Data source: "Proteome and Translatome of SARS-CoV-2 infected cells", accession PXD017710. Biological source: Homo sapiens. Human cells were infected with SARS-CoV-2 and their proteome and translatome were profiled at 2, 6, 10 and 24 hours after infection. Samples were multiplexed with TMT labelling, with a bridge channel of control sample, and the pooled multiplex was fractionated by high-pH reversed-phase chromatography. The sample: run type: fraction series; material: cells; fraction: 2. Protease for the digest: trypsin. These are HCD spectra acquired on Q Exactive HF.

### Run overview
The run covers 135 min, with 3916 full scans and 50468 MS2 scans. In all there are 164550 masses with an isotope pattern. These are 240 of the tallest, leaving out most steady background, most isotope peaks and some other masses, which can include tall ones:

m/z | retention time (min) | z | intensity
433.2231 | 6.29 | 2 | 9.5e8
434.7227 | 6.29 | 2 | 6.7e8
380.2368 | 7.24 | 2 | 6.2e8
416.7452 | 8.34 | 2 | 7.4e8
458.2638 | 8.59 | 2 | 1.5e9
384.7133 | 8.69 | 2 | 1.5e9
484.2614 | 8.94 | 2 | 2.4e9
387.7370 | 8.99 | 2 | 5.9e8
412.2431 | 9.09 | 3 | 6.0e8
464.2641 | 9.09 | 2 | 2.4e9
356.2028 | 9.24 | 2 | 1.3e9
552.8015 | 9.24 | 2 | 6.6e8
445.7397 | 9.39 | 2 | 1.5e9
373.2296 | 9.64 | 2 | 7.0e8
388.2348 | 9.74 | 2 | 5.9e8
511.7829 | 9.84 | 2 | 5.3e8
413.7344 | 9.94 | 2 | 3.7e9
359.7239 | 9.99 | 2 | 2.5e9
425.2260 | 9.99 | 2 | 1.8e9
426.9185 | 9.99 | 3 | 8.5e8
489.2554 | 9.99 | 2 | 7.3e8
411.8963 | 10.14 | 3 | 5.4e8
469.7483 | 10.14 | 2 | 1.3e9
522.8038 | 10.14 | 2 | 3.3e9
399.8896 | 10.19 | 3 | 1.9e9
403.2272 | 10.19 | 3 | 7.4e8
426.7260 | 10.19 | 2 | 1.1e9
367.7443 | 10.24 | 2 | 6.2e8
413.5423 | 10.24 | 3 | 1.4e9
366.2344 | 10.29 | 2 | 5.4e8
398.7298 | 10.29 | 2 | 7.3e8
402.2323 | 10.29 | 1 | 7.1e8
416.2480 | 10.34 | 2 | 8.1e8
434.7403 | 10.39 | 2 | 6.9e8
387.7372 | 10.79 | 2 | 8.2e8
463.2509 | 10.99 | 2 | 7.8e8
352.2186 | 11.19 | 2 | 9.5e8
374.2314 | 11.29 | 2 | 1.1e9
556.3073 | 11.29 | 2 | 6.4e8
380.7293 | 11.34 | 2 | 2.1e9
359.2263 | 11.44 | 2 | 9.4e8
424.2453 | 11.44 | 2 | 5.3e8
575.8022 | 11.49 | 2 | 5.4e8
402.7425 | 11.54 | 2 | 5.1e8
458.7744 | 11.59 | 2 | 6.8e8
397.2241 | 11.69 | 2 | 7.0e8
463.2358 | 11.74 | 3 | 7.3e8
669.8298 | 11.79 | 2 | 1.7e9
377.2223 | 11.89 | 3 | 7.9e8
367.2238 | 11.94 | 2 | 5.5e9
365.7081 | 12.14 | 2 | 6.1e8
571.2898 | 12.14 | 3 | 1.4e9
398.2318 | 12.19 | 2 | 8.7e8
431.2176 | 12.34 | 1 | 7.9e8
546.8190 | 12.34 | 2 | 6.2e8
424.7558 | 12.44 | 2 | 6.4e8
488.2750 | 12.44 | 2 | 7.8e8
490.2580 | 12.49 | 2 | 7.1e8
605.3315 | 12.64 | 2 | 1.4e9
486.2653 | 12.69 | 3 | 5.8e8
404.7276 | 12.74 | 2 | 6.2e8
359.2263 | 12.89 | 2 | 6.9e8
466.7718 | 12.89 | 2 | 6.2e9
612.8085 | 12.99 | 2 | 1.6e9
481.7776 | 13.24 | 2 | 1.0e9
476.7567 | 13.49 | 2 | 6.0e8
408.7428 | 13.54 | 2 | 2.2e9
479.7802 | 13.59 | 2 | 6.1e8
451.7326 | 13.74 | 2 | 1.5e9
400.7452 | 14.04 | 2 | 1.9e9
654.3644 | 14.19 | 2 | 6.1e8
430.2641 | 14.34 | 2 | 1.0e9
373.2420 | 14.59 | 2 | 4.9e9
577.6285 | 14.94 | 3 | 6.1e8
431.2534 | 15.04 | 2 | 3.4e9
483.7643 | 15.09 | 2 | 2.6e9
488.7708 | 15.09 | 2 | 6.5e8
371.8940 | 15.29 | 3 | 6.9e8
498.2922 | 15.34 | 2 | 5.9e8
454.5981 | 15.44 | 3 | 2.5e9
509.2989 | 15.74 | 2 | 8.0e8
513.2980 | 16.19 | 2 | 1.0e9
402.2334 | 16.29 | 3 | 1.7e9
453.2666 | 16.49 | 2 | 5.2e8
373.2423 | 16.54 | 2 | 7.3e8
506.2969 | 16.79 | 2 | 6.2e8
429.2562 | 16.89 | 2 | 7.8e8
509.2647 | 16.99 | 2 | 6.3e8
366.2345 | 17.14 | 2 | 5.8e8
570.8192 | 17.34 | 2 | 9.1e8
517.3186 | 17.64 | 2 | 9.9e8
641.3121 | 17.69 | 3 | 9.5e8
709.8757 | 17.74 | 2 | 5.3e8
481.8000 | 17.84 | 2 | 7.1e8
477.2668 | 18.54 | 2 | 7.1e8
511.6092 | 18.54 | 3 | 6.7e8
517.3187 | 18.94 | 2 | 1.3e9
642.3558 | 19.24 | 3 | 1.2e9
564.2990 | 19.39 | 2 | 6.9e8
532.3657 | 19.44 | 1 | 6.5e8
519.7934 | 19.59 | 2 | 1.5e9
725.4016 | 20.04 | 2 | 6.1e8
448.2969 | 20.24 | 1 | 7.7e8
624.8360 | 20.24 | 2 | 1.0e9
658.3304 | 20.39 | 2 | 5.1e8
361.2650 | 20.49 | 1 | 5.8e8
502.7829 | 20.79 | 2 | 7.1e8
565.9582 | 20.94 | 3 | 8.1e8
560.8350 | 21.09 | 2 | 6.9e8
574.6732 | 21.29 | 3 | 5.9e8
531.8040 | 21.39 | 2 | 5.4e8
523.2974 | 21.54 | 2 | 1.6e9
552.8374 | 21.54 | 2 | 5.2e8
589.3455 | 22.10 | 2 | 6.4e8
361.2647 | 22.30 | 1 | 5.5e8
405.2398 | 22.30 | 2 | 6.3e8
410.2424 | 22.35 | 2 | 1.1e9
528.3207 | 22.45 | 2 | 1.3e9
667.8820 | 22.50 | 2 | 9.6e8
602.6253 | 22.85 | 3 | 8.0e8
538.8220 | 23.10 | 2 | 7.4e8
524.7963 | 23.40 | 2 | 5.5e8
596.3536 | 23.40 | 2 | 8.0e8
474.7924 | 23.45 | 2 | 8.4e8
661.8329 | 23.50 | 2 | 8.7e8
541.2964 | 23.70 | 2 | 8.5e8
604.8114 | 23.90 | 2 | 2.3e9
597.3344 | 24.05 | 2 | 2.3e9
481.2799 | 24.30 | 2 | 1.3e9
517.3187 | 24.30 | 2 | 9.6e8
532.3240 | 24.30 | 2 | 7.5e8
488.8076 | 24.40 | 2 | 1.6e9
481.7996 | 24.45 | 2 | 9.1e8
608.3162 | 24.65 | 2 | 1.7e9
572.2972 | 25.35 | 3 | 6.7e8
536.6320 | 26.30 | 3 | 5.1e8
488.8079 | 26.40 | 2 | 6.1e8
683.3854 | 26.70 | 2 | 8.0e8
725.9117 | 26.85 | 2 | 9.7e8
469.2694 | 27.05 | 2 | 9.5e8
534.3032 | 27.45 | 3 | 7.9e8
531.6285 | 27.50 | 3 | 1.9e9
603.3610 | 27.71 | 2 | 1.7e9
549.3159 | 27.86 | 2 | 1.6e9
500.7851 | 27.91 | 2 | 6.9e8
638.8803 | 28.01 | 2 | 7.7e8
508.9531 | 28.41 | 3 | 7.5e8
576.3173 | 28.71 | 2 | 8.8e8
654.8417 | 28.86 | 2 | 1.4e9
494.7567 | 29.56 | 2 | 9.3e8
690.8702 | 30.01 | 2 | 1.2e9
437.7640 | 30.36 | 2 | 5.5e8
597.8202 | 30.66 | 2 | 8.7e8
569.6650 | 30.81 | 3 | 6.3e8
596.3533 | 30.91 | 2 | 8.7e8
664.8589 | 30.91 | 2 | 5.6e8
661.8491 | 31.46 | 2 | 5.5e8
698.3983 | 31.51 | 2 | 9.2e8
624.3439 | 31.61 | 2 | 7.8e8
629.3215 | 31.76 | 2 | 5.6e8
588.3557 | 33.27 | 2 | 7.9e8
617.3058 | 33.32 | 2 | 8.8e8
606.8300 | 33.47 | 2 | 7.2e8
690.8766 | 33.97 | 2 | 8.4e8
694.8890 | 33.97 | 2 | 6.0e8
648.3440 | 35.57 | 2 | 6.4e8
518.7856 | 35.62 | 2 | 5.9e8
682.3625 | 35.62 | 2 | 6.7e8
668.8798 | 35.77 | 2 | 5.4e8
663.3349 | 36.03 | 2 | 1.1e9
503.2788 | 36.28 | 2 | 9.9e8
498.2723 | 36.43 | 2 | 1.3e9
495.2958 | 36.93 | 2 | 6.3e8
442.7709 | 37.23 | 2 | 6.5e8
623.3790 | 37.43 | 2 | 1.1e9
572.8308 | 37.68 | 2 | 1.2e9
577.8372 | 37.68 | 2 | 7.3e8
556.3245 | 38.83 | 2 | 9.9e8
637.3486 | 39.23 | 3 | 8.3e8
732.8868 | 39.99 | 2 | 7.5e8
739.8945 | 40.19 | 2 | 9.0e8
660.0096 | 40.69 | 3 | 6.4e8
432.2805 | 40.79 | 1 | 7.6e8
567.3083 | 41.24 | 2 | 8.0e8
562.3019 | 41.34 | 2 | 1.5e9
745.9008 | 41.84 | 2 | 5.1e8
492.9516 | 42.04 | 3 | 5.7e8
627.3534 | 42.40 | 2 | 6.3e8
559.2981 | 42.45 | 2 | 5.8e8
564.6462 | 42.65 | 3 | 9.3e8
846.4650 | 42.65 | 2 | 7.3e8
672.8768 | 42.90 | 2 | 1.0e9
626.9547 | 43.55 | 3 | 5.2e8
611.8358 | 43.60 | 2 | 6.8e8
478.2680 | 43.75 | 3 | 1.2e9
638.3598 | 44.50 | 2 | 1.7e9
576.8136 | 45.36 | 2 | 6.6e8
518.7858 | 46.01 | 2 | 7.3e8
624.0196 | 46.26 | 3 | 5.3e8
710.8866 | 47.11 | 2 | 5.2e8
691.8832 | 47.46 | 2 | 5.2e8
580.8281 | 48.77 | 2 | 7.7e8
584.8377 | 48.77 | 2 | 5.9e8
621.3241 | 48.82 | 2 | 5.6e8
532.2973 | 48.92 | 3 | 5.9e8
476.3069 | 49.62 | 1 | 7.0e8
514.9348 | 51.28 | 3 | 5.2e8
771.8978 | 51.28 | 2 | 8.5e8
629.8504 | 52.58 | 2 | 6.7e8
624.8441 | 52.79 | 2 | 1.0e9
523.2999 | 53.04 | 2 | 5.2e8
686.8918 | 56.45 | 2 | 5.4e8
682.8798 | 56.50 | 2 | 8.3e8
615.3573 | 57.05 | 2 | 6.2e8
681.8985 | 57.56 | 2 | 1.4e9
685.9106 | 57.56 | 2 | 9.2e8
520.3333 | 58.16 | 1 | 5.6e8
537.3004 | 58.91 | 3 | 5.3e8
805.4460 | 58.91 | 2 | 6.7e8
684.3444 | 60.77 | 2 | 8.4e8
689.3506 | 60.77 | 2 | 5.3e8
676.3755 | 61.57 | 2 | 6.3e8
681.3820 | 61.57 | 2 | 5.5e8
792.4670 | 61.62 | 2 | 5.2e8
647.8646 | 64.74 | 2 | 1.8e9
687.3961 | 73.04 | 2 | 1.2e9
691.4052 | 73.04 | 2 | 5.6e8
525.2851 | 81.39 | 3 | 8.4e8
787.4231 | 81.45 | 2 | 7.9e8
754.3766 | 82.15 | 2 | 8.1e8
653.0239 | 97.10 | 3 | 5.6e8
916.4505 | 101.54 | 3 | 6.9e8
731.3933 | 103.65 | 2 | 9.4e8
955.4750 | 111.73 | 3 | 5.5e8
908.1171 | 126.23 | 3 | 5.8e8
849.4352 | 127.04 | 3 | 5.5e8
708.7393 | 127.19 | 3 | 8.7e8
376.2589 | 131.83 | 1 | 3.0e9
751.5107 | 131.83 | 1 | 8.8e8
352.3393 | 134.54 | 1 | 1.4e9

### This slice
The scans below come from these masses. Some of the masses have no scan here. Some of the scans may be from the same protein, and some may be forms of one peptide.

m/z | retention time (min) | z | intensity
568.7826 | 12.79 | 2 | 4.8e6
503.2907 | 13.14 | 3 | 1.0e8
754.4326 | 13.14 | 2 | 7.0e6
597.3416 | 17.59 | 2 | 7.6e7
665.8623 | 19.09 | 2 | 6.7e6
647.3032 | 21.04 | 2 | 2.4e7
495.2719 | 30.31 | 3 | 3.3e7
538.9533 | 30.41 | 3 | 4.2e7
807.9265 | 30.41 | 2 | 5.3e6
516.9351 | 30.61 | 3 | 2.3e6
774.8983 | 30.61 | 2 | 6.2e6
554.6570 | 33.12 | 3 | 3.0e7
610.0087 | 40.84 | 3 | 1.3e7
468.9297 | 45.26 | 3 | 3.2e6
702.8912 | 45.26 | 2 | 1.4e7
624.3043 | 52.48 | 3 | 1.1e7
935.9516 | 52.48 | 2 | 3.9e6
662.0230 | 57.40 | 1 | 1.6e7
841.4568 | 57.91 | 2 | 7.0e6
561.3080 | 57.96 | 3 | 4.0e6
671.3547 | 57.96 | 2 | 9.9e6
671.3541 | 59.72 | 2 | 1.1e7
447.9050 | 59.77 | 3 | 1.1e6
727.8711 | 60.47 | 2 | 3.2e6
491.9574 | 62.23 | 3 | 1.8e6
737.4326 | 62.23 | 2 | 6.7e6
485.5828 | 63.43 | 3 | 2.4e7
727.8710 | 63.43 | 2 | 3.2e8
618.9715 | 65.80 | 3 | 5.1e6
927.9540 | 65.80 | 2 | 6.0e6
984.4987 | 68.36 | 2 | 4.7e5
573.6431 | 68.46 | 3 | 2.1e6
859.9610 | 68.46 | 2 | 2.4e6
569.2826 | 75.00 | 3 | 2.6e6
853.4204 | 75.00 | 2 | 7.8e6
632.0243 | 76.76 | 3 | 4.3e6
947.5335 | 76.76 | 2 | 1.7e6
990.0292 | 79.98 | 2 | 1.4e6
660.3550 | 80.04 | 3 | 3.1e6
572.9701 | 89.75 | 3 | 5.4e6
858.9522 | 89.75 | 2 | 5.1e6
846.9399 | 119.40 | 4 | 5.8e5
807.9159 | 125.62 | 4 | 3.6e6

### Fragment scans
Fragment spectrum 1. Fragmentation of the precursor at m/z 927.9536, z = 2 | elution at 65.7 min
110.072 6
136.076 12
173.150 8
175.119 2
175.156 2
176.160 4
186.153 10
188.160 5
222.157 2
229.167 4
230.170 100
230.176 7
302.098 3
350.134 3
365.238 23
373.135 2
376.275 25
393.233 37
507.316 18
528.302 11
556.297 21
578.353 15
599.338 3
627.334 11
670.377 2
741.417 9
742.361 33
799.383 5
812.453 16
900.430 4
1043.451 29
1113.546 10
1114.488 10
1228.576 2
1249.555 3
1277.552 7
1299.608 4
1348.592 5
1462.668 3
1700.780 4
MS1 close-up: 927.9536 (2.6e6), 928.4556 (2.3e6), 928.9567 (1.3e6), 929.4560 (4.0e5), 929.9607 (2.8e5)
Call: (+229.16)-YYADGEDAYAMK(+229.16)
Assignment confidence: firm
Runners-up: none in contention
Marked peaks: 136.076 is imm(Y); 230.170 is cleaved tag; 302.098 is int(DGE); 350.134 is int(YAD); 365.238 is a1; 373.135 is int(ADGE); 376.275 is y1; 393.233 is b1; 507.316 is y2; 528.302 is a2; 556.297 is b2; 578.353 is y3; 599.338 is a3; 627.334 is b3; 741.417 is y4; 742.361 is b4; 799.383 is b5; 812.453 is y5; 1043.451 is b7; 1113.546 is y8; 1114.488 is b8; 1228.576 is y9; 1249.555 is a9; 1277.552 is b9; 1299.608 is y10; 1348.592 is b10; 1462.668 is y11

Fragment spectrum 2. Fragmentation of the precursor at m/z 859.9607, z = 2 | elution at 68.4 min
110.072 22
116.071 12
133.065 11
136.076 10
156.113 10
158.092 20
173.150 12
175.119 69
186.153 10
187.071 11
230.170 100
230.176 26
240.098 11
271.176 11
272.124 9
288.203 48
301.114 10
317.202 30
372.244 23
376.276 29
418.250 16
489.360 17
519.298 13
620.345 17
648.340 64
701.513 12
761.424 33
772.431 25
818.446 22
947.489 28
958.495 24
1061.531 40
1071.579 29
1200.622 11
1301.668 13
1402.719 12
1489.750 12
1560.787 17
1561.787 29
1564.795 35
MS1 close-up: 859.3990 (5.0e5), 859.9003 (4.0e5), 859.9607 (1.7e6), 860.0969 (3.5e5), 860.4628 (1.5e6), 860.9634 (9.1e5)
Call: (+229.16)-STTELGENLQELR
Assignment confidence: firm
Runners-up: none in contention
Marked peaks: 158.092 is y1-NH3; 175.119 is y1; 187.071 is int(GE); 230.170 is cleaved tag; 271.176 is y2-NH3; 288.203 is y2; 301.114 is int(GEN); 317.202 is b1; 418.250 is b2; 519.298 is b3; 620.345 is a4; 648.340 is b4; 761.424 is b5; 772.431 is y6; 818.446 is b6; 947.489 is b7; 958.495 is y8; 1061.531 is b8; 1071.579 is y9; 1200.622 is y10; 1301.668 is y11; 1402.719 is y12

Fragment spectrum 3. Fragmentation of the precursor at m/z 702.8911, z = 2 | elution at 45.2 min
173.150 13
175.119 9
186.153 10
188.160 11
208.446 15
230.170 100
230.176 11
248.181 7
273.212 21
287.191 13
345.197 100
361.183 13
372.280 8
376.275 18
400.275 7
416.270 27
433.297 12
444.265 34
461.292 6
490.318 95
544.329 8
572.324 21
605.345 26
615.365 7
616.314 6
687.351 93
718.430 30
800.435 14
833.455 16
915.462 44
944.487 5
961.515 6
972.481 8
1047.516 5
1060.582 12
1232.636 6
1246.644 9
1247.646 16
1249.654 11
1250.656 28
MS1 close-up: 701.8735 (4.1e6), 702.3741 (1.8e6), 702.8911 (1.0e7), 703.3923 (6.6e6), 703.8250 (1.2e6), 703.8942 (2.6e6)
Call: (+229.16)-DVQDLDGGK(+229.16)
Assignment confidence: firm
Runners-up: none in contention
Marked peaks: 230.170 is cleaved tag; 345.197 is b1; 376.275 is y1; 416.270 is a2; 433.297 is y2; 444.265 is b2; 490.318 is y3; 544.329 is a3; 572.324 is b3; 605.345 is y4; 687.351 is b4; 718.430 is y5; 800.435 is b5; 833.455 is y6; 915.462 is b6; 944.487 is y7-NH3; 961.515 is y7; 972.481 is b7; 1060.582 is y8

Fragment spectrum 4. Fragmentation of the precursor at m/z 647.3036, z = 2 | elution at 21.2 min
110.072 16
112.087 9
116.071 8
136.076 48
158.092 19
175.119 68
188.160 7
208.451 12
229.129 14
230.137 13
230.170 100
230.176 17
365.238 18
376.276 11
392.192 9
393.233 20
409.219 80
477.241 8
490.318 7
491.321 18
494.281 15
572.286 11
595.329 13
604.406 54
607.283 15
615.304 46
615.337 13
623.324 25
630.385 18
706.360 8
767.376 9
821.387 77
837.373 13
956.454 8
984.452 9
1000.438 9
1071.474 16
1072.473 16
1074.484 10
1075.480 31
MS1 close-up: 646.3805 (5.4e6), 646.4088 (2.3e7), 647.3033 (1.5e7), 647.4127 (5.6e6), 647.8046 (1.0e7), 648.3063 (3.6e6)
Call: (+229.16)-YTEM(+15.99)DYAR
Assignment confidence: firm
Runners-up: none in contention
Marked peaks: 112.087 is imm(R-NH3); 136.076 is imm(Y); 158.092 is y1-NH3; 175.119 is y1; 229.129 is y2-NH3; 230.170 is cleaved tag; 365.238 is a1; 392.192 is y3-NH3; 393.233 is b1; 409.219 is y3; 494.281 is b2; 595.329 is a3; 607.283 is y5-CH4SO; 615.304 is precursor-CH4SO++; 623.324 is b3; 706.360 is b4-CH4SO; 821.387 is b5-CH4SO; 837.373 is y7-CH4SO; 984.452 is b6-CH4SO

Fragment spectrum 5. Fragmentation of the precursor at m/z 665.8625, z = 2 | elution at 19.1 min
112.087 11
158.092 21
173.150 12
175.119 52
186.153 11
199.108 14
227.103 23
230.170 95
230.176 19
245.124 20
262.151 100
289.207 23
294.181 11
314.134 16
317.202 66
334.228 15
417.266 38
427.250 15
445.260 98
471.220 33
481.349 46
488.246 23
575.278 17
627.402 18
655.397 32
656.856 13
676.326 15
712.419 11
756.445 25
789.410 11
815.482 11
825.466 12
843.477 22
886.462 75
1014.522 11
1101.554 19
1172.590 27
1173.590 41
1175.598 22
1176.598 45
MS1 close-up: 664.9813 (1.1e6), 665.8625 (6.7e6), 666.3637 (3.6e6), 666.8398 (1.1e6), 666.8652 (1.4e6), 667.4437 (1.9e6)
Call: (+229.16)-SQPLTSPESR
Assignment confidence: firm
Runners-up: none in contention
Marked peaks: 112.087 is imm(R-NH3); 158.092 is y1-NH3; 175.119 is y1; 199.108 is int(PE-CO); 227.103 is int(PE); 230.170 is cleaved tag; 245.124 is y2-NH3; 262.151 is y2; 289.207 is a1; 314.134 is int(SPE); 317.202 is b1; 417.266 is a2; 427.250 is b2-H2O; 445.260 is b2; 471.220 is y4-NH3; 488.246 is y4; 575.278 is y5; 627.402 is a4; 655.397 is b4; 656.856 is precursor-H2O++; 676.326 is y6; 756.445 is b5; 789.410 is y7; 815.482 is a6; 825.466 is b6-H2O; 843.477 is b6; 886.462 is y8; 1014.522 is y9

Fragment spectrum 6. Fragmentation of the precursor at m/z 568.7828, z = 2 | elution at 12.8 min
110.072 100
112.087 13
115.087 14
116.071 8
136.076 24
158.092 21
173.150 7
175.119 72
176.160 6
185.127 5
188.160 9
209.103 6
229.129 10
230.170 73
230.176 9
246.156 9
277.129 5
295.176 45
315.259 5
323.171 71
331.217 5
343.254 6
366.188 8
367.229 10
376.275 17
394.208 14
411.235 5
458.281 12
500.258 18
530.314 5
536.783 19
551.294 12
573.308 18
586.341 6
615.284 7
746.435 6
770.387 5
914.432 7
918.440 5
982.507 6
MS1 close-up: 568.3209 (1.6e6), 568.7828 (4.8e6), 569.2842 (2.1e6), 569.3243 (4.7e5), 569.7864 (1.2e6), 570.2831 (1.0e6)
Call: (+229.16)-LDDM(+15.99)NQR
Assignment confidence: good
Runners-up: none in contention
Marked peaks: 112.087 is imm(R-NH3); 158.092 is y1-NH3; 175.119 is y1; 230.170 is cleaved tag; 315.259 is a1; 343.254 is b1; 458.281 is b2; 500.258 is y4-CH4SO; 536.783 is precursor-CH4SO++; 573.308 is b3; 615.284 is y5-CH4SO; 770.387 is b5-CH4SO

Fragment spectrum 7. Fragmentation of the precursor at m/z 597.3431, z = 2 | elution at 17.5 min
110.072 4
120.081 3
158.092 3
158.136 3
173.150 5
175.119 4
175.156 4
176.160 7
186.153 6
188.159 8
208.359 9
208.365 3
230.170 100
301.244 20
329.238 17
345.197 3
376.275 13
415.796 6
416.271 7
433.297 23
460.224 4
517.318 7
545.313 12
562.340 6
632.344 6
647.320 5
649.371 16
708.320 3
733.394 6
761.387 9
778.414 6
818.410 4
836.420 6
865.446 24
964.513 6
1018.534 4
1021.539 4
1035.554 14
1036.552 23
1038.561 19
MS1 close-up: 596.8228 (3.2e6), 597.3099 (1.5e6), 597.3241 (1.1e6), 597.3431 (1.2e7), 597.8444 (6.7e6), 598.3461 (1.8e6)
Call: (+229.16)-VSESEGK(+229.16)
Assignment confidence: firm
Runners-up: none in contention
Marked peaks: 230.170 is cleaved tag; 301.244 is a1; 329.238 is b1; 376.275 is y1; 416.271 is b2; 433.297 is y2; 517.318 is a3; 545.313 is b3; 562.340 is y3; 632.344 is b4; 649.371 is y4; 733.394 is a5; 761.387 is b5; 778.414 is y5; 818.410 is b6; 865.446 is y6

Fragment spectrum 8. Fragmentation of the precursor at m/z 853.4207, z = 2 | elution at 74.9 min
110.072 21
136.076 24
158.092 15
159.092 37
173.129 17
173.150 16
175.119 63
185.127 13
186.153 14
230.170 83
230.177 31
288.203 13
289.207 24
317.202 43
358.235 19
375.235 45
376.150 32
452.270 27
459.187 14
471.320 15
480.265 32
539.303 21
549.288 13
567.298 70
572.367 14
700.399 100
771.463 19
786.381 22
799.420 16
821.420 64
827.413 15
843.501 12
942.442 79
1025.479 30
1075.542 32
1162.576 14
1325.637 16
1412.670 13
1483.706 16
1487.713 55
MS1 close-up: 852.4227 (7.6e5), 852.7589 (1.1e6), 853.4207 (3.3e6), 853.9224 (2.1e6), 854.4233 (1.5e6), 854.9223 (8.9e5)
Call: (+229.16)-SYSPYDM(+15.99)LESIR
Assignment confidence: firm
Runners-up: none in contention
Marked peaks: 136.076 is imm(Y); 158.092 is y1-NH3; 175.119 is y1; 230.170 is cleaved tag; 288.203 is y2; 289.207 is a1; 317.202 is b1; 375.235 is y3; 376.150 is int(PYD); 452.270 is a2; 480.265 is b2; 539.303 is a3; 549.288 is b3-H2O; 567.298 is b3; 700.399 is y6-CH4SO; 799.420 is a5; 821.420 is precursor-CH4SO++; 827.413 is b5; 942.442 is b6; 1025.479 is b7-CH4SO; 1075.542 is y9-CH4SO; 1162.576 is y10-CH4SO; 1325.637 is y11-CH4SO

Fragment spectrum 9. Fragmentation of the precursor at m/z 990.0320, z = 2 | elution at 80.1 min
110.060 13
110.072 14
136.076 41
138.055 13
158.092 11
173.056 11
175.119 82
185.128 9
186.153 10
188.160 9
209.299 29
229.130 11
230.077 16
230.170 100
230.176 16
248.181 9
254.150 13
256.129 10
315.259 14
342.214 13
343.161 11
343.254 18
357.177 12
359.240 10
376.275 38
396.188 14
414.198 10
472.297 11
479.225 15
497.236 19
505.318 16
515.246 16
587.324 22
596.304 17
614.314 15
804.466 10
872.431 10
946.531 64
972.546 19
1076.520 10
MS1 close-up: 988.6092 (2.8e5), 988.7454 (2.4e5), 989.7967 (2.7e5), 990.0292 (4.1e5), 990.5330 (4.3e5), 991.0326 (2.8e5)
Call: (+229.16)-IEDGNNFGVAVQ(+0.98)EK(+229.16)
Assignment confidence: good
Runners-up: none in contention
Marked peaks: 230.170 is cleaved tag; 315.259 is a1; 343.254 is b1; 376.275 is y1; 472.297 is b2; 505.318 is y2; 587.324 is b3; 804.466 is y5; 872.431 is b6; 1076.520 is b8

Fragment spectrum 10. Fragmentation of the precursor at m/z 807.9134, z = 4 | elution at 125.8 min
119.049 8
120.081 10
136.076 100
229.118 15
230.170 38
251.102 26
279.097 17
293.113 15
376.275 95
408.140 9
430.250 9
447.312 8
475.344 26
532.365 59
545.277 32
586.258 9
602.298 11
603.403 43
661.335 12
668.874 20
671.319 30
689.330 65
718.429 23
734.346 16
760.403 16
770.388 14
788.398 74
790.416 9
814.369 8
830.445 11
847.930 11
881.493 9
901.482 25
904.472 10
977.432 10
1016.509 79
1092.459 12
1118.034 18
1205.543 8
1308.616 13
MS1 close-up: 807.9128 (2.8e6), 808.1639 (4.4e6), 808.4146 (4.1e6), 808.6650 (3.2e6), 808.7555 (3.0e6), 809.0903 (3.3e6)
Call: (+229.16)-AEDGSVIDYELIDQDARDLYDAGVK(+229.16)
Assignment confidence: firm
Runners-up: none in contention
Marked peaks: 136.076 is imm(Y); 229.118 is int(ID); 230.170 is cleaved tag; 251.102 is int(DY-CO); 279.097 is int(DY); 293.113 is int(YE); 376.275 is y1; 408.140 is int(DYE); 430.250 is b2; 475.344 is y2; 532.365 is y3; 545.277 is b3; 602.298 is b4; 603.403 is y4; 661.335 is a5; 668.874 is y10++; 671.319 is b5-H2O; 689.330 is b5; 718.429 is y5; 760.403 is a6; 770.388 is b6-H2O; 788.398 is b6; 790.416 is y12++; 847.930 is y13++; 881.493 is y6; 901.482 is b7; 904.472 is y14++; 1016.509 is b8; 1118.034 is b18++; 1308.616 is b10

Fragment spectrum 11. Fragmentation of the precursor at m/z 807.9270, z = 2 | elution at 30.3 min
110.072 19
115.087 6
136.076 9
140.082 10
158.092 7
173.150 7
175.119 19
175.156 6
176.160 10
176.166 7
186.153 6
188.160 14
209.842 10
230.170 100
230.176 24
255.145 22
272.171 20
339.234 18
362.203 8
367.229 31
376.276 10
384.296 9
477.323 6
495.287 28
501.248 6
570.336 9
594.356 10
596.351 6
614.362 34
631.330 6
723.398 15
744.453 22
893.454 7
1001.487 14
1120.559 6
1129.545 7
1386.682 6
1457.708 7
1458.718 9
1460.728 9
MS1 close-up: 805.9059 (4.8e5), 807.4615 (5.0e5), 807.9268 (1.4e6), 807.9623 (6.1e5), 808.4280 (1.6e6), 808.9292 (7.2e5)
Call: (+229.16)-HQVEYDQLTPR
Assignment confidence: firm
Runners-up: none in contention
Marked peaks: 110.072 is imm(H); 136.076 is imm(Y); 158.092 is y1-NH3; 175.119 is y1; 230.170 is cleaved tag; 255.145 is y2-NH3; 272.171 is y2; 339.234 is a1; 367.229 is b1; 495.287 is b2; 501.248 is b6++; 594.356 is b3; 596.351 is y5-H2O; 614.362 is y5; 723.398 is b4; 1001.487 is b6; 1120.559 is y9; 1129.545 is b7

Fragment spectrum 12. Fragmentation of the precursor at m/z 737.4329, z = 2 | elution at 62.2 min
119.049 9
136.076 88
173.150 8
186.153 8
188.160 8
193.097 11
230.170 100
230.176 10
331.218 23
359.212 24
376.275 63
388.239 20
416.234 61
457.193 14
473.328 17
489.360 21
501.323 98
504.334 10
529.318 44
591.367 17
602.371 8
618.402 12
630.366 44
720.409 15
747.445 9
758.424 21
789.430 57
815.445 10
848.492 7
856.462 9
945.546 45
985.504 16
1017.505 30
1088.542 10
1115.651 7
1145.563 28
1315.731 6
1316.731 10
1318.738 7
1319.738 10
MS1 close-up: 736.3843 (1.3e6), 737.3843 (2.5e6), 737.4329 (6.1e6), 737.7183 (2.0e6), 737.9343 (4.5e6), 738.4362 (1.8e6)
Call: (+229.16)-EGLPTEEIK(+229.16)
Assignment confidence: firm
Runners-up: none in contention
Marked peaks: 230.170 is cleaved tag; 331.218 is a1; 359.212 is b1; 376.275 is y1; 388.239 is a2; 416.234 is b2; 457.193 is int(PTEE); 489.360 is y2; 501.323 is a3; 529.318 is b3; 618.402 is y3; 747.445 is y4; 848.492 is y5; 856.462 is b6; 945.546 is y6; 985.504 is b7; 1115.651 is y8

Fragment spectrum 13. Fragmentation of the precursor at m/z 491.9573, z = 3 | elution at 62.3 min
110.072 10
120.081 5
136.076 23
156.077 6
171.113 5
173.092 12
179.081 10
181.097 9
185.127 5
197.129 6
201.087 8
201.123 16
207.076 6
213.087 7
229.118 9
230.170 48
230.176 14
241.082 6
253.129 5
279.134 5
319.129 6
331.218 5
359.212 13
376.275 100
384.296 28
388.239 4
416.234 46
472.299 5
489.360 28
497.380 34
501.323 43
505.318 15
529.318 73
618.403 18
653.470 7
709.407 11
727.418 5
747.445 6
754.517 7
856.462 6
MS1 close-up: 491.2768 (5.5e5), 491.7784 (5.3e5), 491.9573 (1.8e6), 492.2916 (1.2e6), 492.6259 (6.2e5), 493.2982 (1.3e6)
Same neutral mass as scan 12, in a different charge state and at about the same time. Shared peaks include scan 12's b1, b2, b3, b6, y1, y2, y3 and y4.
Call: (+229.16)-EGLPTEEIK(+229.16)
Assignment confidence: firm
Runners-up: none in contention
Marked peaks: 171.113 is int(GL); 230.170 is cleaved tag; 331.218 is a1; 359.212 is b1; 376.275 is y1; 388.239 is a2; 416.234 is b2; 489.360 is y2; 501.323 is a3; 529.318 is b3; 618.403 is y3; 709.407 is b5-H2O; 727.418 is b5; 747.445 is y4; 856.462 is b6

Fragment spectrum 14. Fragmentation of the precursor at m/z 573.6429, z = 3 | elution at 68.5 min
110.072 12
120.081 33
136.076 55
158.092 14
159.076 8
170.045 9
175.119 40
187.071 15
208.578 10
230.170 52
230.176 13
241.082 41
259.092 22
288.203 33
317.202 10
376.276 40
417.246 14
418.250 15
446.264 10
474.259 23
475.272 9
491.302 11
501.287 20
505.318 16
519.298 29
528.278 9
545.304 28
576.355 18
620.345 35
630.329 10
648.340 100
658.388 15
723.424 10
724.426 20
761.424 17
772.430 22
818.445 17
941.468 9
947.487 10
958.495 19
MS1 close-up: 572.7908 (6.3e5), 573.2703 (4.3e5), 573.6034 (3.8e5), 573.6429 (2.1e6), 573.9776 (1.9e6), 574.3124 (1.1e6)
The same neutral mass as scan 2, in a different charge state and at about the same time. Shared peaks include that scan's b4, b5, b6, b7, y1, y2, y6 and y8.
Call: (+229.16)-STTELGENLQELR
Assignment confidence: firm
Runners-up: none in contention
Marked peaks: 158.092 is y1-NH3; 159.076 is int(GE-CO); 175.119 is y1; 187.071 is int(GE); 230.170 is cleaved tag; 288.203 is y2; 317.202 is b1; 417.246 is y3; 418.250 is b2; 491.302 is a3; 501.287 is b3-H2O; 519.298 is b3; 528.278 is y4-NH3; 545.304 is y4; 620.345 is a4; 630.329 is b4-H2O; 648.340 is b4; 658.388 is y5; 761.424 is b5; 772.430 is y6; 818.445 is b6; 941.468 is y8-NH3; 947.487 is b7; 958.495 is y8

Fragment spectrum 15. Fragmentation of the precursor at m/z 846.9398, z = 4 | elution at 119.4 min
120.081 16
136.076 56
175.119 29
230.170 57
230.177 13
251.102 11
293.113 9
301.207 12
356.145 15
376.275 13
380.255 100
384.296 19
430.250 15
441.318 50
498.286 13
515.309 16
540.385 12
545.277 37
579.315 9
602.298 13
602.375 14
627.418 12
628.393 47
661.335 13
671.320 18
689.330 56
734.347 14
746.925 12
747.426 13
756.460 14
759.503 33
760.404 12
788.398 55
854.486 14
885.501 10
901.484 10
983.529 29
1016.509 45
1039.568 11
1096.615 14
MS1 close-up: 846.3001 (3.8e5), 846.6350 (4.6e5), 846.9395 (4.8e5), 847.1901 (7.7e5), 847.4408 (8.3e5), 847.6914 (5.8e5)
Compared with scan 10, this peptide measures about 156.11 Da heavier. Shared peaks include scan 10's b2, b3, b4, b5, b6, b7 and b8. Moved by the same mass, divided by the ion's charge: scan 10's y4 to 759.503 (y5 here), y10++ to 746.925 (y11++ here).
Call: (+229.16)-AEDGSVIDYELIDQDARDLYDAGVK(+229.16)R
Assignment confidence: good
Runners-up: none in contention
Marked peaks: 136.076 is imm(Y); 175.119 is y1; 230.170 is cleaved tag; 293.113 is int(YE); 301.207 is b1; 380.255 is y5++; 430.250 is b2; 498.286 is y11+++; 545.277 is b3; 579.315 is y13+++; 602.298 is b4; 661.335 is a5; 671.320 is b5-H2O; 689.330 is b5; 746.925 is y11++; 747.426 is y11++ iso1; 759.503 is y5; 760.404 is a6; 788.398 is b6; 901.484 is b7; 1016.509 is b8

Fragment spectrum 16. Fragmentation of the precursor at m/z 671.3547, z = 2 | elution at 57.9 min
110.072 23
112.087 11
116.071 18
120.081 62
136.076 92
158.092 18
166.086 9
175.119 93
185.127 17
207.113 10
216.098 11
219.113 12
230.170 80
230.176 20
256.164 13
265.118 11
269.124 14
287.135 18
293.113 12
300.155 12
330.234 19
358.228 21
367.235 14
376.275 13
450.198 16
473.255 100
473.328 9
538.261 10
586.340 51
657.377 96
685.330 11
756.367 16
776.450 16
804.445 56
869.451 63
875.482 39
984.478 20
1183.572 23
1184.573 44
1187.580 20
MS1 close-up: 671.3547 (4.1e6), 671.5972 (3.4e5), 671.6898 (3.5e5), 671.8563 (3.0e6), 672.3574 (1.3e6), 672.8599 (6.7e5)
Call: (+229.16)-QDIAFAYQ(+0.98)R
Assignment confidence: firm
Runners-up: none in contention
Marked peaks: 112.087 is imm(R-NH3); 120.081 is imm(F); 136.076 is imm(Y); 158.092 is y1-NH3; 175.119 is y1; 185.127 is int(IA); 219.113 is int(AF); 230.170 is cleaved tag; 265.118 is int(YQ(+0.98)-CO); 287.135 is y2-NH3; 293.113 is int(YQ(+0.98)); 300.155 is int(DIA); 330.234 is a1; 358.228 is b1; 450.198 is y3-NH3; 473.255 is b2; 538.261 is y4; 586.340 is b3; 657.377 is b4; 685.330 is y5; 756.367 is y6; 776.450 is a5; 804.445 is b5; 869.451 is y7; 875.482 is b6; 984.478 is y8

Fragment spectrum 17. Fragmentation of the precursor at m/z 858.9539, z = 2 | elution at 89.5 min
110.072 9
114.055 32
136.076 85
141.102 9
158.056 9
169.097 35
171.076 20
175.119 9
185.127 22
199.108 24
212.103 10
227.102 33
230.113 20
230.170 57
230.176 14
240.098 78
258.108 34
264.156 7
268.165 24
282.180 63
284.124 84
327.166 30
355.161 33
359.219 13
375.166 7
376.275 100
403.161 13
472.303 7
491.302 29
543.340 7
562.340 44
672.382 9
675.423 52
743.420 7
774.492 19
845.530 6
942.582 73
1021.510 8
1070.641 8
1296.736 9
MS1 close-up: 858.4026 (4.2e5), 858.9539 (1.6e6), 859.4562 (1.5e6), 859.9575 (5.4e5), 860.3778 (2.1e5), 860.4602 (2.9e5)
Call: (+42.01)-AGSYPEGAPAVLADK(+229.16)
Assignment confidence: firm
Runners-up: none in contention
Marked peaks: 114.055 is b1; 136.076 is imm(Y); 141.102 is int(AP-CO); 169.097 is int(AP); 171.076 is b2; 185.127 is int(LA); 199.108 is int(PE-CO); 227.102 is int(PE); 230.113 is a3; 230.170 is cleaved tag; 240.098 is b3-H2O; 258.108 is b3; 268.165 is int(PAV); 284.124 is int(PEG); 355.161 is int(PEGA); 376.275 is y1; 403.161 is b4-H2O; 491.302 is y2; 562.340 is y3; 675.423 is y4; 774.492 is y5; 845.530 is y6; 942.582 is y7; 1070.641 is y9; 1296.736 is y11

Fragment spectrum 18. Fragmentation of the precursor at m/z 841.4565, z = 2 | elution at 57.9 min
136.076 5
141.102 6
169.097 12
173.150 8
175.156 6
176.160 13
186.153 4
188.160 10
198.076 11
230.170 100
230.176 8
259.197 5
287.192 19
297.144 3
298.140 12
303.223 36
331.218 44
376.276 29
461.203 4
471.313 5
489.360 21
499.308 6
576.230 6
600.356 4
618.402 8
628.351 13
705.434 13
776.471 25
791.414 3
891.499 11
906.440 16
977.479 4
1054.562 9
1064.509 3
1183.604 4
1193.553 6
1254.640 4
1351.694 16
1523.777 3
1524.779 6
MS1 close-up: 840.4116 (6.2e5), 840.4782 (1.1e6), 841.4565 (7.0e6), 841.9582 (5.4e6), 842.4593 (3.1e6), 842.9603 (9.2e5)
Call: (+229.16)-TPAQ(+0.98)YDASELK(+229.16)
Assignment confidence: firm
Runners-up: none in contention
Marked peaks: 136.076 is imm(Y); 141.102 is int(PA-CO); 169.097 is int(PA); 230.170 is cleaved tag; 298.140 is int(PAQ(+0.98)); 303.223 is a1; 331.218 is b1; 376.276 is y1; 461.203 is int(PAQ(+0.98)Y); 471.313 is a3; 489.360 is y2; 499.308 is b3; 576.230 is int(PAQ(+0.98)YD); 600.356 is a4; 618.402 is y3; 628.351 is b4; 705.434 is y4; 776.471 is y5; 791.414 is b5; 891.499 is y6; 906.440 is b6; 977.479 is b7; 1054.562 is y7; 1064.509 is b8; 1183.604 is y8; 1193.553 is b9; 1254.640 is y9; 1351.694 is y10

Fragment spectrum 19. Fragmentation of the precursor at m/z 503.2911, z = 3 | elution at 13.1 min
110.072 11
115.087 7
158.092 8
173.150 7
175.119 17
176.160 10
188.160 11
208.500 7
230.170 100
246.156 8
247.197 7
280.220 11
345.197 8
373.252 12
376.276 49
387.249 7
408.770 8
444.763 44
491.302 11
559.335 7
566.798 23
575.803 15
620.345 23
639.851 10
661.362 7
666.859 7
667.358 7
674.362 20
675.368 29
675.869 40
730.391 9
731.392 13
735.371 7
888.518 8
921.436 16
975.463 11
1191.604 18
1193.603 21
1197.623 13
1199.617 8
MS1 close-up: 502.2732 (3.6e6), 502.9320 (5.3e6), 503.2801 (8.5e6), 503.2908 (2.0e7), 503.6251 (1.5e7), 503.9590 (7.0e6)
Call: (+229.16)-K(+229.16)GEDEDK(+229.16)
Assignment confidence: firm
Runners-up: none in contention
Marked peaks: 230.170 is cleaved tag; 246.156 is y2++; 376.276 is y1; 387.249 is b3++; 444.763 is b4++; 491.302 is y2; 566.798 is b6++; 620.345 is y3; 735.371 is y4; 888.518 is b4; 921.436 is y6

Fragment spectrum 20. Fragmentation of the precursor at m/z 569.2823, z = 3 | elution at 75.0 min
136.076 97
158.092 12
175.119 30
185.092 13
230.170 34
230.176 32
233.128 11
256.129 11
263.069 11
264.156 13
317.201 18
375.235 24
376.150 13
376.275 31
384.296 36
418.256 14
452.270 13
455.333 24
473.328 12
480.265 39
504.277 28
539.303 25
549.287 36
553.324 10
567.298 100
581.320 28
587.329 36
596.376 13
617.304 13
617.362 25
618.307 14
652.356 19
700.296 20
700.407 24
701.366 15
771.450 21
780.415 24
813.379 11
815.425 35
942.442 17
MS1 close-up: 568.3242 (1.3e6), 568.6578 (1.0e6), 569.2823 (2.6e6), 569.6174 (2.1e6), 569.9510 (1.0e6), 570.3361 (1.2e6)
The same neutral mass as scan 8, at another charge and at about the same time. Recurring here: scan 8's b1, b2, b3, b6, y1 and y3.
Call: (+229.16)-SYSPYDM(+15.99)LESIR
Assignment confidence: firm
Runners-up: none in contention
Marked peaks: 136.076 is imm(Y); 158.092 is y1-NH3; 175.119 is y1; 185.092 is int(SP); 230.170 is cleaved tag; 263.069 is int(DM(+15.99)); 317.201 is b1; 375.235 is y3; 376.150 is int(PYD); 452.270 is a2; 480.265 is b2; 504.277 is y4; 539.303 is a3; 549.287 is b3-H2O; 567.298 is b3; 617.362 is y5; 815.425 is y7-CH4SO; 942.442 is b6

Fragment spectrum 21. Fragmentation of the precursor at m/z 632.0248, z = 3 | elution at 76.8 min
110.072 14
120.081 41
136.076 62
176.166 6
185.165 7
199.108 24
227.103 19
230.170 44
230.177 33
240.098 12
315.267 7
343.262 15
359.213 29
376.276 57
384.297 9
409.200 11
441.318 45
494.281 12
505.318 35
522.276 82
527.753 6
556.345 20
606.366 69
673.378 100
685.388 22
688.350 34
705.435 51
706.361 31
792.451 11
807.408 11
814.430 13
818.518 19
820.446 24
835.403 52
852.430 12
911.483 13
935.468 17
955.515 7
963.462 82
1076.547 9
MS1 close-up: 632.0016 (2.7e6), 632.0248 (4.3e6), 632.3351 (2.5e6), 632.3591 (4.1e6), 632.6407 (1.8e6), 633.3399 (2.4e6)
Call: (+229.16)-EYPSEQIIVTEK(+229.16)
Assignment confidence: firm
Runners-up: none in contention
Marked peaks: 136.076 is imm(Y); 230.170 is cleaved tag; 359.213 is b1; 376.276 is y1; 494.281 is a2; 505.318 is y2; 522.276 is b2; 606.366 is y3; 688.350 is b4-H2O; 705.435 is y4; 706.361 is b4; 807.408 is a5; 818.518 is y5; 835.403 is b5; 935.468 is a6; 963.462 is b6; 1076.547 is b7

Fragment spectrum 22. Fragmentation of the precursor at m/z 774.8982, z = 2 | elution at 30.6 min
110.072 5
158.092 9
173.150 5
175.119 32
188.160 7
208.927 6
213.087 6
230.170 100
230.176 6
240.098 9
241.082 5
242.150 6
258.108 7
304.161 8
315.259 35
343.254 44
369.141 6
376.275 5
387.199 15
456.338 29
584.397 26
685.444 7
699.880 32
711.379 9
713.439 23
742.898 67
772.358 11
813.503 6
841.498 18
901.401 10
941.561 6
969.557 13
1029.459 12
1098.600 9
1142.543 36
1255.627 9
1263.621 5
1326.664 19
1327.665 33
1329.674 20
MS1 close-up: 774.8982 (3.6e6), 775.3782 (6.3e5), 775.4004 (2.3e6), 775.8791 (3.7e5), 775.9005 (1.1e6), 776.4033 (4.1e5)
Call: (+229.16)-ILQEQQEM(+15.99)ER
Assignment confidence: firm
Runners-up: none in contention
Marked peaks: 158.092 is y1-NH3; 175.119 is y1; 230.170 is cleaved tag; 304.161 is y2; 315.259 is a1; 343.254 is b1; 387.199 is y3-CH4SO; 456.338 is b2; 584.397 is b3; 685.444 is a4; 713.439 is b4; 742.898 is precursor-CH4SO++; 772.358 is y6-CH4SO; 813.503 is a5; 841.498 is b5; 901.401 is y7-CH4SO; 941.561 is a6; 969.557 is b6; 1029.459 is y8-CH4SO; 1098.600 is b7; 1142.543 is y9-CH4SO

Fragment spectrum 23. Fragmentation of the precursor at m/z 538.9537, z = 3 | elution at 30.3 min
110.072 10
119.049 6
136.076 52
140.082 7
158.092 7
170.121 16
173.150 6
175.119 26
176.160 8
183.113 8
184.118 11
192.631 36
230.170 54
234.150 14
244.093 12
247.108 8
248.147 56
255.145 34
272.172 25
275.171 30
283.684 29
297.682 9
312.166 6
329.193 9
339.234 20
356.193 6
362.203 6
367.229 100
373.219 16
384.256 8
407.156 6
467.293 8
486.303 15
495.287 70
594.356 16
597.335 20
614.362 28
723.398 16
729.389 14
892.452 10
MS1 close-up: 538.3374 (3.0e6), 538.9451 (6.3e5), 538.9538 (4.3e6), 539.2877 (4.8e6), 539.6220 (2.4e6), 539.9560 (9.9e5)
The same neutral mass as scan 11, at another charge and at about the same time. Recurring here: scan 11's b1, b2, b3, b4, y1, y2 and y5.
Call: (+229.16)-HQVEYDQLTPR
Assignment confidence: firm
Runners-up: none in contention
Marked peaks: 110.072 is imm(H); 136.076 is imm(Y); 158.092 is y1-NH3; 175.119 is y1; 184.118 is b1++; 230.170 is cleaved tag; 244.093 is int(DQ); 248.147 is b2++; 255.145 is y2-NH3; 272.172 is y2; 297.682 is b3++; 339.234 is a1; 356.193 is y3-NH3; 362.203 is b4++; 367.229 is b1; 373.219 is y3; 407.156 is int(YDQ); 467.293 is a2; 486.303 is y4; 495.287 is b2; 594.356 is b3; 597.335 is y5-NH3; 614.362 is y5; 723.398 is b4; 729.389 is y6; 892.452 is y7

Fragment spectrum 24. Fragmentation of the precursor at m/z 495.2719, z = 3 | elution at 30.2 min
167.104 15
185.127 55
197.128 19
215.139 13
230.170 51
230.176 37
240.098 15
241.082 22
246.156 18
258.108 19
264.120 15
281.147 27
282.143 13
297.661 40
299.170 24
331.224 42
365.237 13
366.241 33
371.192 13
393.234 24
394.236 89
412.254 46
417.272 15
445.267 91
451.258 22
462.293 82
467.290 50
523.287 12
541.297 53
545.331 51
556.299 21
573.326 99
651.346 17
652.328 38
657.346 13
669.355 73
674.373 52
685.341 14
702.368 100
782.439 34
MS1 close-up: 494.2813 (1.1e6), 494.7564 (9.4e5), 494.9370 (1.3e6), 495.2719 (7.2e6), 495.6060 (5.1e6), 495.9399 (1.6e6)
Call: (+229.16)-TNQVMSSMK(+229.16)
Assignment confidence: fair
Runners-up: none in contention
Marked peaks: 230.170 is cleaved tag; 331.224 is b1; 417.272 is a2; 445.267 is b2; 545.331 is a3; 556.299 is b3-NH3; 573.326 is b3

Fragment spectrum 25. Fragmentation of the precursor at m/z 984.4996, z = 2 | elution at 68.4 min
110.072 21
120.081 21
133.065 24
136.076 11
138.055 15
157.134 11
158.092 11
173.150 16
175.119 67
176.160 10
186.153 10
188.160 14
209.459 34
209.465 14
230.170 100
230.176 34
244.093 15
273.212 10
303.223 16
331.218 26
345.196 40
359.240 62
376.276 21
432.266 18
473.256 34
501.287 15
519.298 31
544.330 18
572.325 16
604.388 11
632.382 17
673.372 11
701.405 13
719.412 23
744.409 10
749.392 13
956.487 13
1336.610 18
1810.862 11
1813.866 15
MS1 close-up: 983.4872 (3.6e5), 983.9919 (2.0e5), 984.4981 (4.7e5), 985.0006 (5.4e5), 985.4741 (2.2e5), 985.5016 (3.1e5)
Call: (+229.16)-TTSISAGNEEFQDAIR
Assignment confidence: firm
Runners-up: none in contention
Marked peaks: 120.081 is imm(F); 158.092 is y1-NH3; 175.119 is y1; 230.170 is cleaved tag; 303.223 is a1; 331.218 is b1; 359.240 is y3; 432.266 is b2; 501.287 is b3-H2O; 519.298 is b3; 604.388 is a4; 632.382 is b4; 701.405 is b5-H2O; 719.412 is b5; 749.392 is y6; 1336.610 is y12

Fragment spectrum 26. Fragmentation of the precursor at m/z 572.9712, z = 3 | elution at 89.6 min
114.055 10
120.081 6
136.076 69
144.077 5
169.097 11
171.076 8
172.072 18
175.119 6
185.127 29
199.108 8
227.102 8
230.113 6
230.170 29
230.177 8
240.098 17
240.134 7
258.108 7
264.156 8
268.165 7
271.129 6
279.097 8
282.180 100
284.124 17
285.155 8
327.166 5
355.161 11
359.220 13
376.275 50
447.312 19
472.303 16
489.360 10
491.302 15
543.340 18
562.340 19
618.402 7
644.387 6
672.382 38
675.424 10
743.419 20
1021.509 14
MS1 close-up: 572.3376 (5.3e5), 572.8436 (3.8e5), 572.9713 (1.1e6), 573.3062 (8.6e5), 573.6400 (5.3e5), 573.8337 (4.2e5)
The same neutral mass as scan 17, in a different charge state and at about the same time. The peaks in common include that scan's b1, b2, b3, y1, y2, y3 and y4.
Call: (+42.01)-AGSYPEGAPAVLADK(+229.16)
Assignment confidence: firm
Runners-up: none in contention
Marked peaks: 114.055 is b1; 136.076 is imm(Y); 171.076 is b2; 230.113 is a3; 230.170 is cleaved tag; 240.098 is b3-H2O; 240.134 is int(APA); 258.108 is b3; 268.165 is int(PAV); 284.124 is int(PEG); 355.161 is int(PEGA); 376.275 is y1; 491.302 is y2; 562.340 is y3; 675.424 is y4

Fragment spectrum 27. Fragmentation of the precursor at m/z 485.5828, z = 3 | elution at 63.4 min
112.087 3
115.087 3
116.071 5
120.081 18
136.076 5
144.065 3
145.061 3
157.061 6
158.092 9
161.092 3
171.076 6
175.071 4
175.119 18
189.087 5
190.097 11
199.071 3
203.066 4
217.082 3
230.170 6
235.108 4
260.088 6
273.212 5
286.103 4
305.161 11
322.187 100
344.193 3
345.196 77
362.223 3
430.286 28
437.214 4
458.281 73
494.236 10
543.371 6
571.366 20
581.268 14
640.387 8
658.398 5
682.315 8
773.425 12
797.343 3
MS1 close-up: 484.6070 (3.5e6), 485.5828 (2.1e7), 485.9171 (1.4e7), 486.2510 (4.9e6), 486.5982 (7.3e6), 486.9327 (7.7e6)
Call: (+229.16)-DIISDTSGDFR
Assignment confidence: firm
Runners-up: none in contention
Marked peaks: 112.087 is imm(R-NH3); 120.081 is imm(F); 145.061 is int(SG); 158.092 is y1-NH3; 161.092 is int(TS-CO); 171.076 is int(TS-H2O); 175.071 is int(SD-CO); 175.119 is y1; 189.087 is int(TS); 199.071 is int(DT-H2O); 203.066 is int(SD); 217.082 is int(DT); 230.170 is cleaved tag; 260.088 is int(SGD); 305.161 is y2-NH3; 322.187 is y2; 345.196 is b1; 430.286 is a2; 437.214 is y3; 458.281 is b2; 494.236 is y4; 543.371 is a3; 571.366 is b3; 581.268 is y5; 640.387 is b4-H2O; 658.398 is b4; 682.315 is y6; 773.425 is b5; 797.343 is y7

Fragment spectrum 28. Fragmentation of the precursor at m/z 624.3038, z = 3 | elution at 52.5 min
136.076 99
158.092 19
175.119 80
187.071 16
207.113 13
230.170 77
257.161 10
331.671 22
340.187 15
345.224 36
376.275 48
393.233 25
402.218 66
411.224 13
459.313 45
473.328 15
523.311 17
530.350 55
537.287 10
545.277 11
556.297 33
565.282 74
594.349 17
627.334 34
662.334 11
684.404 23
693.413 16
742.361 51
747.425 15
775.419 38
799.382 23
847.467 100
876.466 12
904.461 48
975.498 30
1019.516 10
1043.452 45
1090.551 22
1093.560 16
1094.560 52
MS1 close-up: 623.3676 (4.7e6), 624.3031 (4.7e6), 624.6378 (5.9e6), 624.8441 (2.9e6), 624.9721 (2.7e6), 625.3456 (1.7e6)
Relative to scan 1, the neutral mass is about 16.00 Da heavier. Recurring here: scan 1's b1, b2, b3, b4, b5, b7 and y1. Moved by the same mass: scan 1's y2 to 523.311, y3 to 594.349.
Call: (+229.16)-YYADGEDAYAM(+15.99)K(+229.16)
Assignment confidence: firm
Runners-up: none in contention
Marked peaks: 136.076 is imm(Y); 230.170 is cleaved tag; 376.275 is y1; 393.233 is b1; 459.313 is y2-CH4SO; 523.311 is y2; 530.350 is y3-CH4SO; 556.297 is b2; 594.349 is y3; 627.334 is b3; 693.413 is y4-CH4SO; 742.361 is b4; 799.382 is b5; 1043.452 is b7
Another precursor seems to contribute: (+229.16)-GDYPLEAVR/2 at m/z 624.84, with 175.119 is y1; 345.224 is y3; 402.218 is b2; 565.282 is b3; 662.334 is b4; 684.404 is y6; 775.419 is b5; 847.467 is y7; 904.461 is b6; 975.498 is b7

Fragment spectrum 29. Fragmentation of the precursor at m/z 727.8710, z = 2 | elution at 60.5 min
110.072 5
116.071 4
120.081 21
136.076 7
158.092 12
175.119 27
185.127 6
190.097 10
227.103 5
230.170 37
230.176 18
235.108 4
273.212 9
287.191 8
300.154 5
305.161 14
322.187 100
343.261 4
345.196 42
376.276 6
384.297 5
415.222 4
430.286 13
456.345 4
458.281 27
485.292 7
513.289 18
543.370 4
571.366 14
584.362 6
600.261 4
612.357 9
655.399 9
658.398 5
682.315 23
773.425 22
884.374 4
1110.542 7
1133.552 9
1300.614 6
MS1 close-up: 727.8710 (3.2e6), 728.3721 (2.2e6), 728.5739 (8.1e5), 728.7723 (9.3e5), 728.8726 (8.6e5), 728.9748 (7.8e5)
Same neutral mass as scan 27, in a different charge state, but 3 min earlier. The peaks in common include that scan's b1, b2, b3, b4, b5, y1, y2 and y6.
Call: (+229.16)-DIISDTSGDFR
Assignment confidence: firm
Runners-up: none in contention
Marked peaks: 120.081 is imm(F); 158.092 is y1-NH3; 175.119 is y1; 230.170 is cleaved tag; 305.161 is y2-NH3; 322.187 is y2; 345.196 is b1; 430.286 is a2; 458.281 is b2; 543.370 is a3; 571.366 is b3; 658.398 is b4; 682.315 is y6; 773.425 is b5; 884.374 is y8; 1110.542 is y10; 1133.552 is b9

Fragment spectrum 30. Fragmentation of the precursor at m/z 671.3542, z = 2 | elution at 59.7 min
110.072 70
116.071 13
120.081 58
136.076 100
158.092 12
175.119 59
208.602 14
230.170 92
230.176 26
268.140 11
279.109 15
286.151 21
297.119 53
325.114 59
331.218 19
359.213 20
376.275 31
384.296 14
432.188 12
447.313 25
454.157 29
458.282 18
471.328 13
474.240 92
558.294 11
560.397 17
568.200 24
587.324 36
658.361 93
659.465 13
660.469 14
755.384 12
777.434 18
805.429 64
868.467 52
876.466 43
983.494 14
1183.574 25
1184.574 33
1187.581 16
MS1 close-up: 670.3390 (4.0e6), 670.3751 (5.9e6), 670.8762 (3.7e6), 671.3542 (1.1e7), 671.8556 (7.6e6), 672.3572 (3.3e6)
Call: (+229.16)-Q(+0.98)DIAFAYQR
Assignment confidence: firm
Runners-up: none in contention
Marked peaks: 120.081 is imm(F); 136.076 is imm(Y); 158.092 is y1-NH3; 175.119 is y1; 230.170 is cleaved tag; 286.151 is y2-NH3; 331.218 is a1; 359.213 is b1; 474.240 is b2; 587.324 is b3; 658.361 is b4; 755.384 is y6; 777.434 is a5; 805.429 is b5; 868.467 is y7; 876.466 is b6; 983.494 is y8

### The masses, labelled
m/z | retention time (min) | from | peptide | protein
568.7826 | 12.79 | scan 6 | (+229.16)-LDDM(+15.99)NQR | UTRN
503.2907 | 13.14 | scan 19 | (+229.16)-K(+229.16)GEDEDK(+229.16) | PSME1
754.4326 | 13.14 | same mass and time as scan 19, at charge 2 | (+229.16)-K(+229.16)GEDEDK(+229.16) | PSME1
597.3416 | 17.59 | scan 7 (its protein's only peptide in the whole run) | (+229.16)-VSESEGK(+229.16) | OSBPL11 (rests on one peptide)
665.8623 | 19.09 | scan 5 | (+229.16)-SQPLTSPESR | UTRN
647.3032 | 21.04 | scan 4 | (+229.16)-YTEM(+15.99)DYAR | MRTO4
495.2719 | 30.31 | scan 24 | (+229.16)-TNQVMSSMK(+229.16) (uncertain) | RUFY1, if the peptide is right
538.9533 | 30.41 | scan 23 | (+229.16)-HQVEYDQLTPR | USH1C
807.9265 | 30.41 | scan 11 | (+229.16)-HQVEYDQLTPR | USH1C
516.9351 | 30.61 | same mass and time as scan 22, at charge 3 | (+229.16)-ILQEQQEM(+15.99)ER | USH1C
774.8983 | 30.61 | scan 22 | (+229.16)-ILQEQQEM(+15.99)ER | USH1C
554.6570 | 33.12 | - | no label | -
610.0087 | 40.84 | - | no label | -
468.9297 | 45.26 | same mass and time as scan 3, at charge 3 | (+229.16)-DVQDLDGGK(+229.16) | RUFY1
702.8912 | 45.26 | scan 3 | (+229.16)-DVQDLDGGK(+229.16) | RUFY1
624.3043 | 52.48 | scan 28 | (+229.16)-YYADGEDAYAM(+15.99)K(+229.16) | NAA10 (or a close relative)
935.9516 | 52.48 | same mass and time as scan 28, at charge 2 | (+229.16)-YYADGEDAYAM(+15.99)K(+229.16) | NAA10 (or a close relative)
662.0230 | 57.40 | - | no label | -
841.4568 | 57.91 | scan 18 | (+229.16)-TPAQ(+0.98)YDASELK(+229.16) | ANXA2 (or a close relative)
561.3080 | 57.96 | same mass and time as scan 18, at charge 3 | (+229.16)-TPAQ(+0.98)YDASELK(+229.16) | ANXA2 (or a close relative)
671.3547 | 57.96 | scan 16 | (+229.16)-QDIAFAYQ(+0.98)R | ANXA2
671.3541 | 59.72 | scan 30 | (+229.16)-Q(+0.98)DIAFAYQR | ANXA2
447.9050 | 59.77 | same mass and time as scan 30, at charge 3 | (+229.16)-Q(+0.98)DIAFAYQR | ANXA2
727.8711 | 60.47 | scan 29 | (+229.16)-DIISDTSGDFR | ANXA2 (or a close relative)
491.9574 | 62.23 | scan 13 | (+229.16)-EGLPTEEIK(+229.16) | UTRN
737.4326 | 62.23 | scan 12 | (+229.16)-EGLPTEEIK(+229.16) | UTRN
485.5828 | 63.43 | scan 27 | (+229.16)-DIISDTSGDFR | ANXA2 (or a close relative)
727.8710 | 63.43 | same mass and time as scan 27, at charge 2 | (+229.16)-DIISDTSGDFR | ANXA2 (or a close relative)
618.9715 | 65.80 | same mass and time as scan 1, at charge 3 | (+229.16)-YYADGEDAYAMK(+229.16) | NAA10 (or a close relative)
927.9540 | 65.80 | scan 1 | (+229.16)-YYADGEDAYAMK(+229.16) | NAA10 (or a close relative)
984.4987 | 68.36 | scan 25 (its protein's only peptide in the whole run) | (+229.16)-TTSISAGNEEFQDAIR | CEP76 (rests on one peptide)
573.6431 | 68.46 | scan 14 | (+229.16)-STTELGENLQELR | UTRN
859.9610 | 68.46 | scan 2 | (+229.16)-STTELGENLQELR | UTRN
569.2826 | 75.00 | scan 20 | (+229.16)-SYSPYDM(+15.99)LESIR | ANXA2 (or a close relative)
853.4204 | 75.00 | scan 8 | (+229.16)-SYSPYDM(+15.99)LESIR | ANXA2 (or a close relative)
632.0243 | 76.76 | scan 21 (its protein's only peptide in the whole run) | (+229.16)-EYPSEQIIVTEK(+229.16) | DDA1 (rests on one peptide)
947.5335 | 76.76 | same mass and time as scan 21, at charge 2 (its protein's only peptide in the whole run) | (+229.16)-EYPSEQIIVTEK(+229.16) | DDA1 (rests on one peptide)
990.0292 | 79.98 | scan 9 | (+229.16)-IEDGNNFGVAVQ(+0.98)EK(+229.16) | PSME1
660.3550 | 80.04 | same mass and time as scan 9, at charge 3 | (+229.16)-IEDGNNFGVAVQ(+0.98)EK(+229.16) | PSME1
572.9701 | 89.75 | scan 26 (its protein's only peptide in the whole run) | (+42.01)-AGSYPEGAPAVLADK(+229.16) | METTL2A (rests on one peptide)
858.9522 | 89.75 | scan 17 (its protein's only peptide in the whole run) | (+42.01)-AGSYPEGAPAVLADK(+229.16) | METTL2A (rests on one peptide)
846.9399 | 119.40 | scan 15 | (+229.16)-AEDGSVIDYELIDQDARDLYDAGVK(+229.16)R | ANXA2
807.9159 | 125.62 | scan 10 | (+229.16)-AEDGSVIDYELIDQDARDLYDAGVK(+229.16) | ANXA2

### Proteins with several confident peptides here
- Scans 2, 5, 6, 12, 13 and 14: 4 peptides of Utrophin (UTRN, P46939). These scans cover residues 762-770, 1400-1409, 2111-2123 and 2533-2539 of its 3433 residues.
- Scans 8, 10, 15, 16, 18, 20, 27, 29 and 30: 6 peptides of Annexin A2 (ANXA2, P07355). These scans cover residues 69-77, 105-115, 158-168, 180-205 and 234-245 of its 339 residues. 3 of the peptides could also come from a close relative.
- Scans 9 and 19: 2 peptides of Proteasome activator complex subunit 1 (PSME1, Q06323). These scans cover residues 91-97 and 142-155 of its 249 residues.
- Scans 11, 22 and 23: 2 peptides of Harmonin (USH1C, Q9Y6N9). These scans cover residues 70-80 and 330-339 of its 552 residues.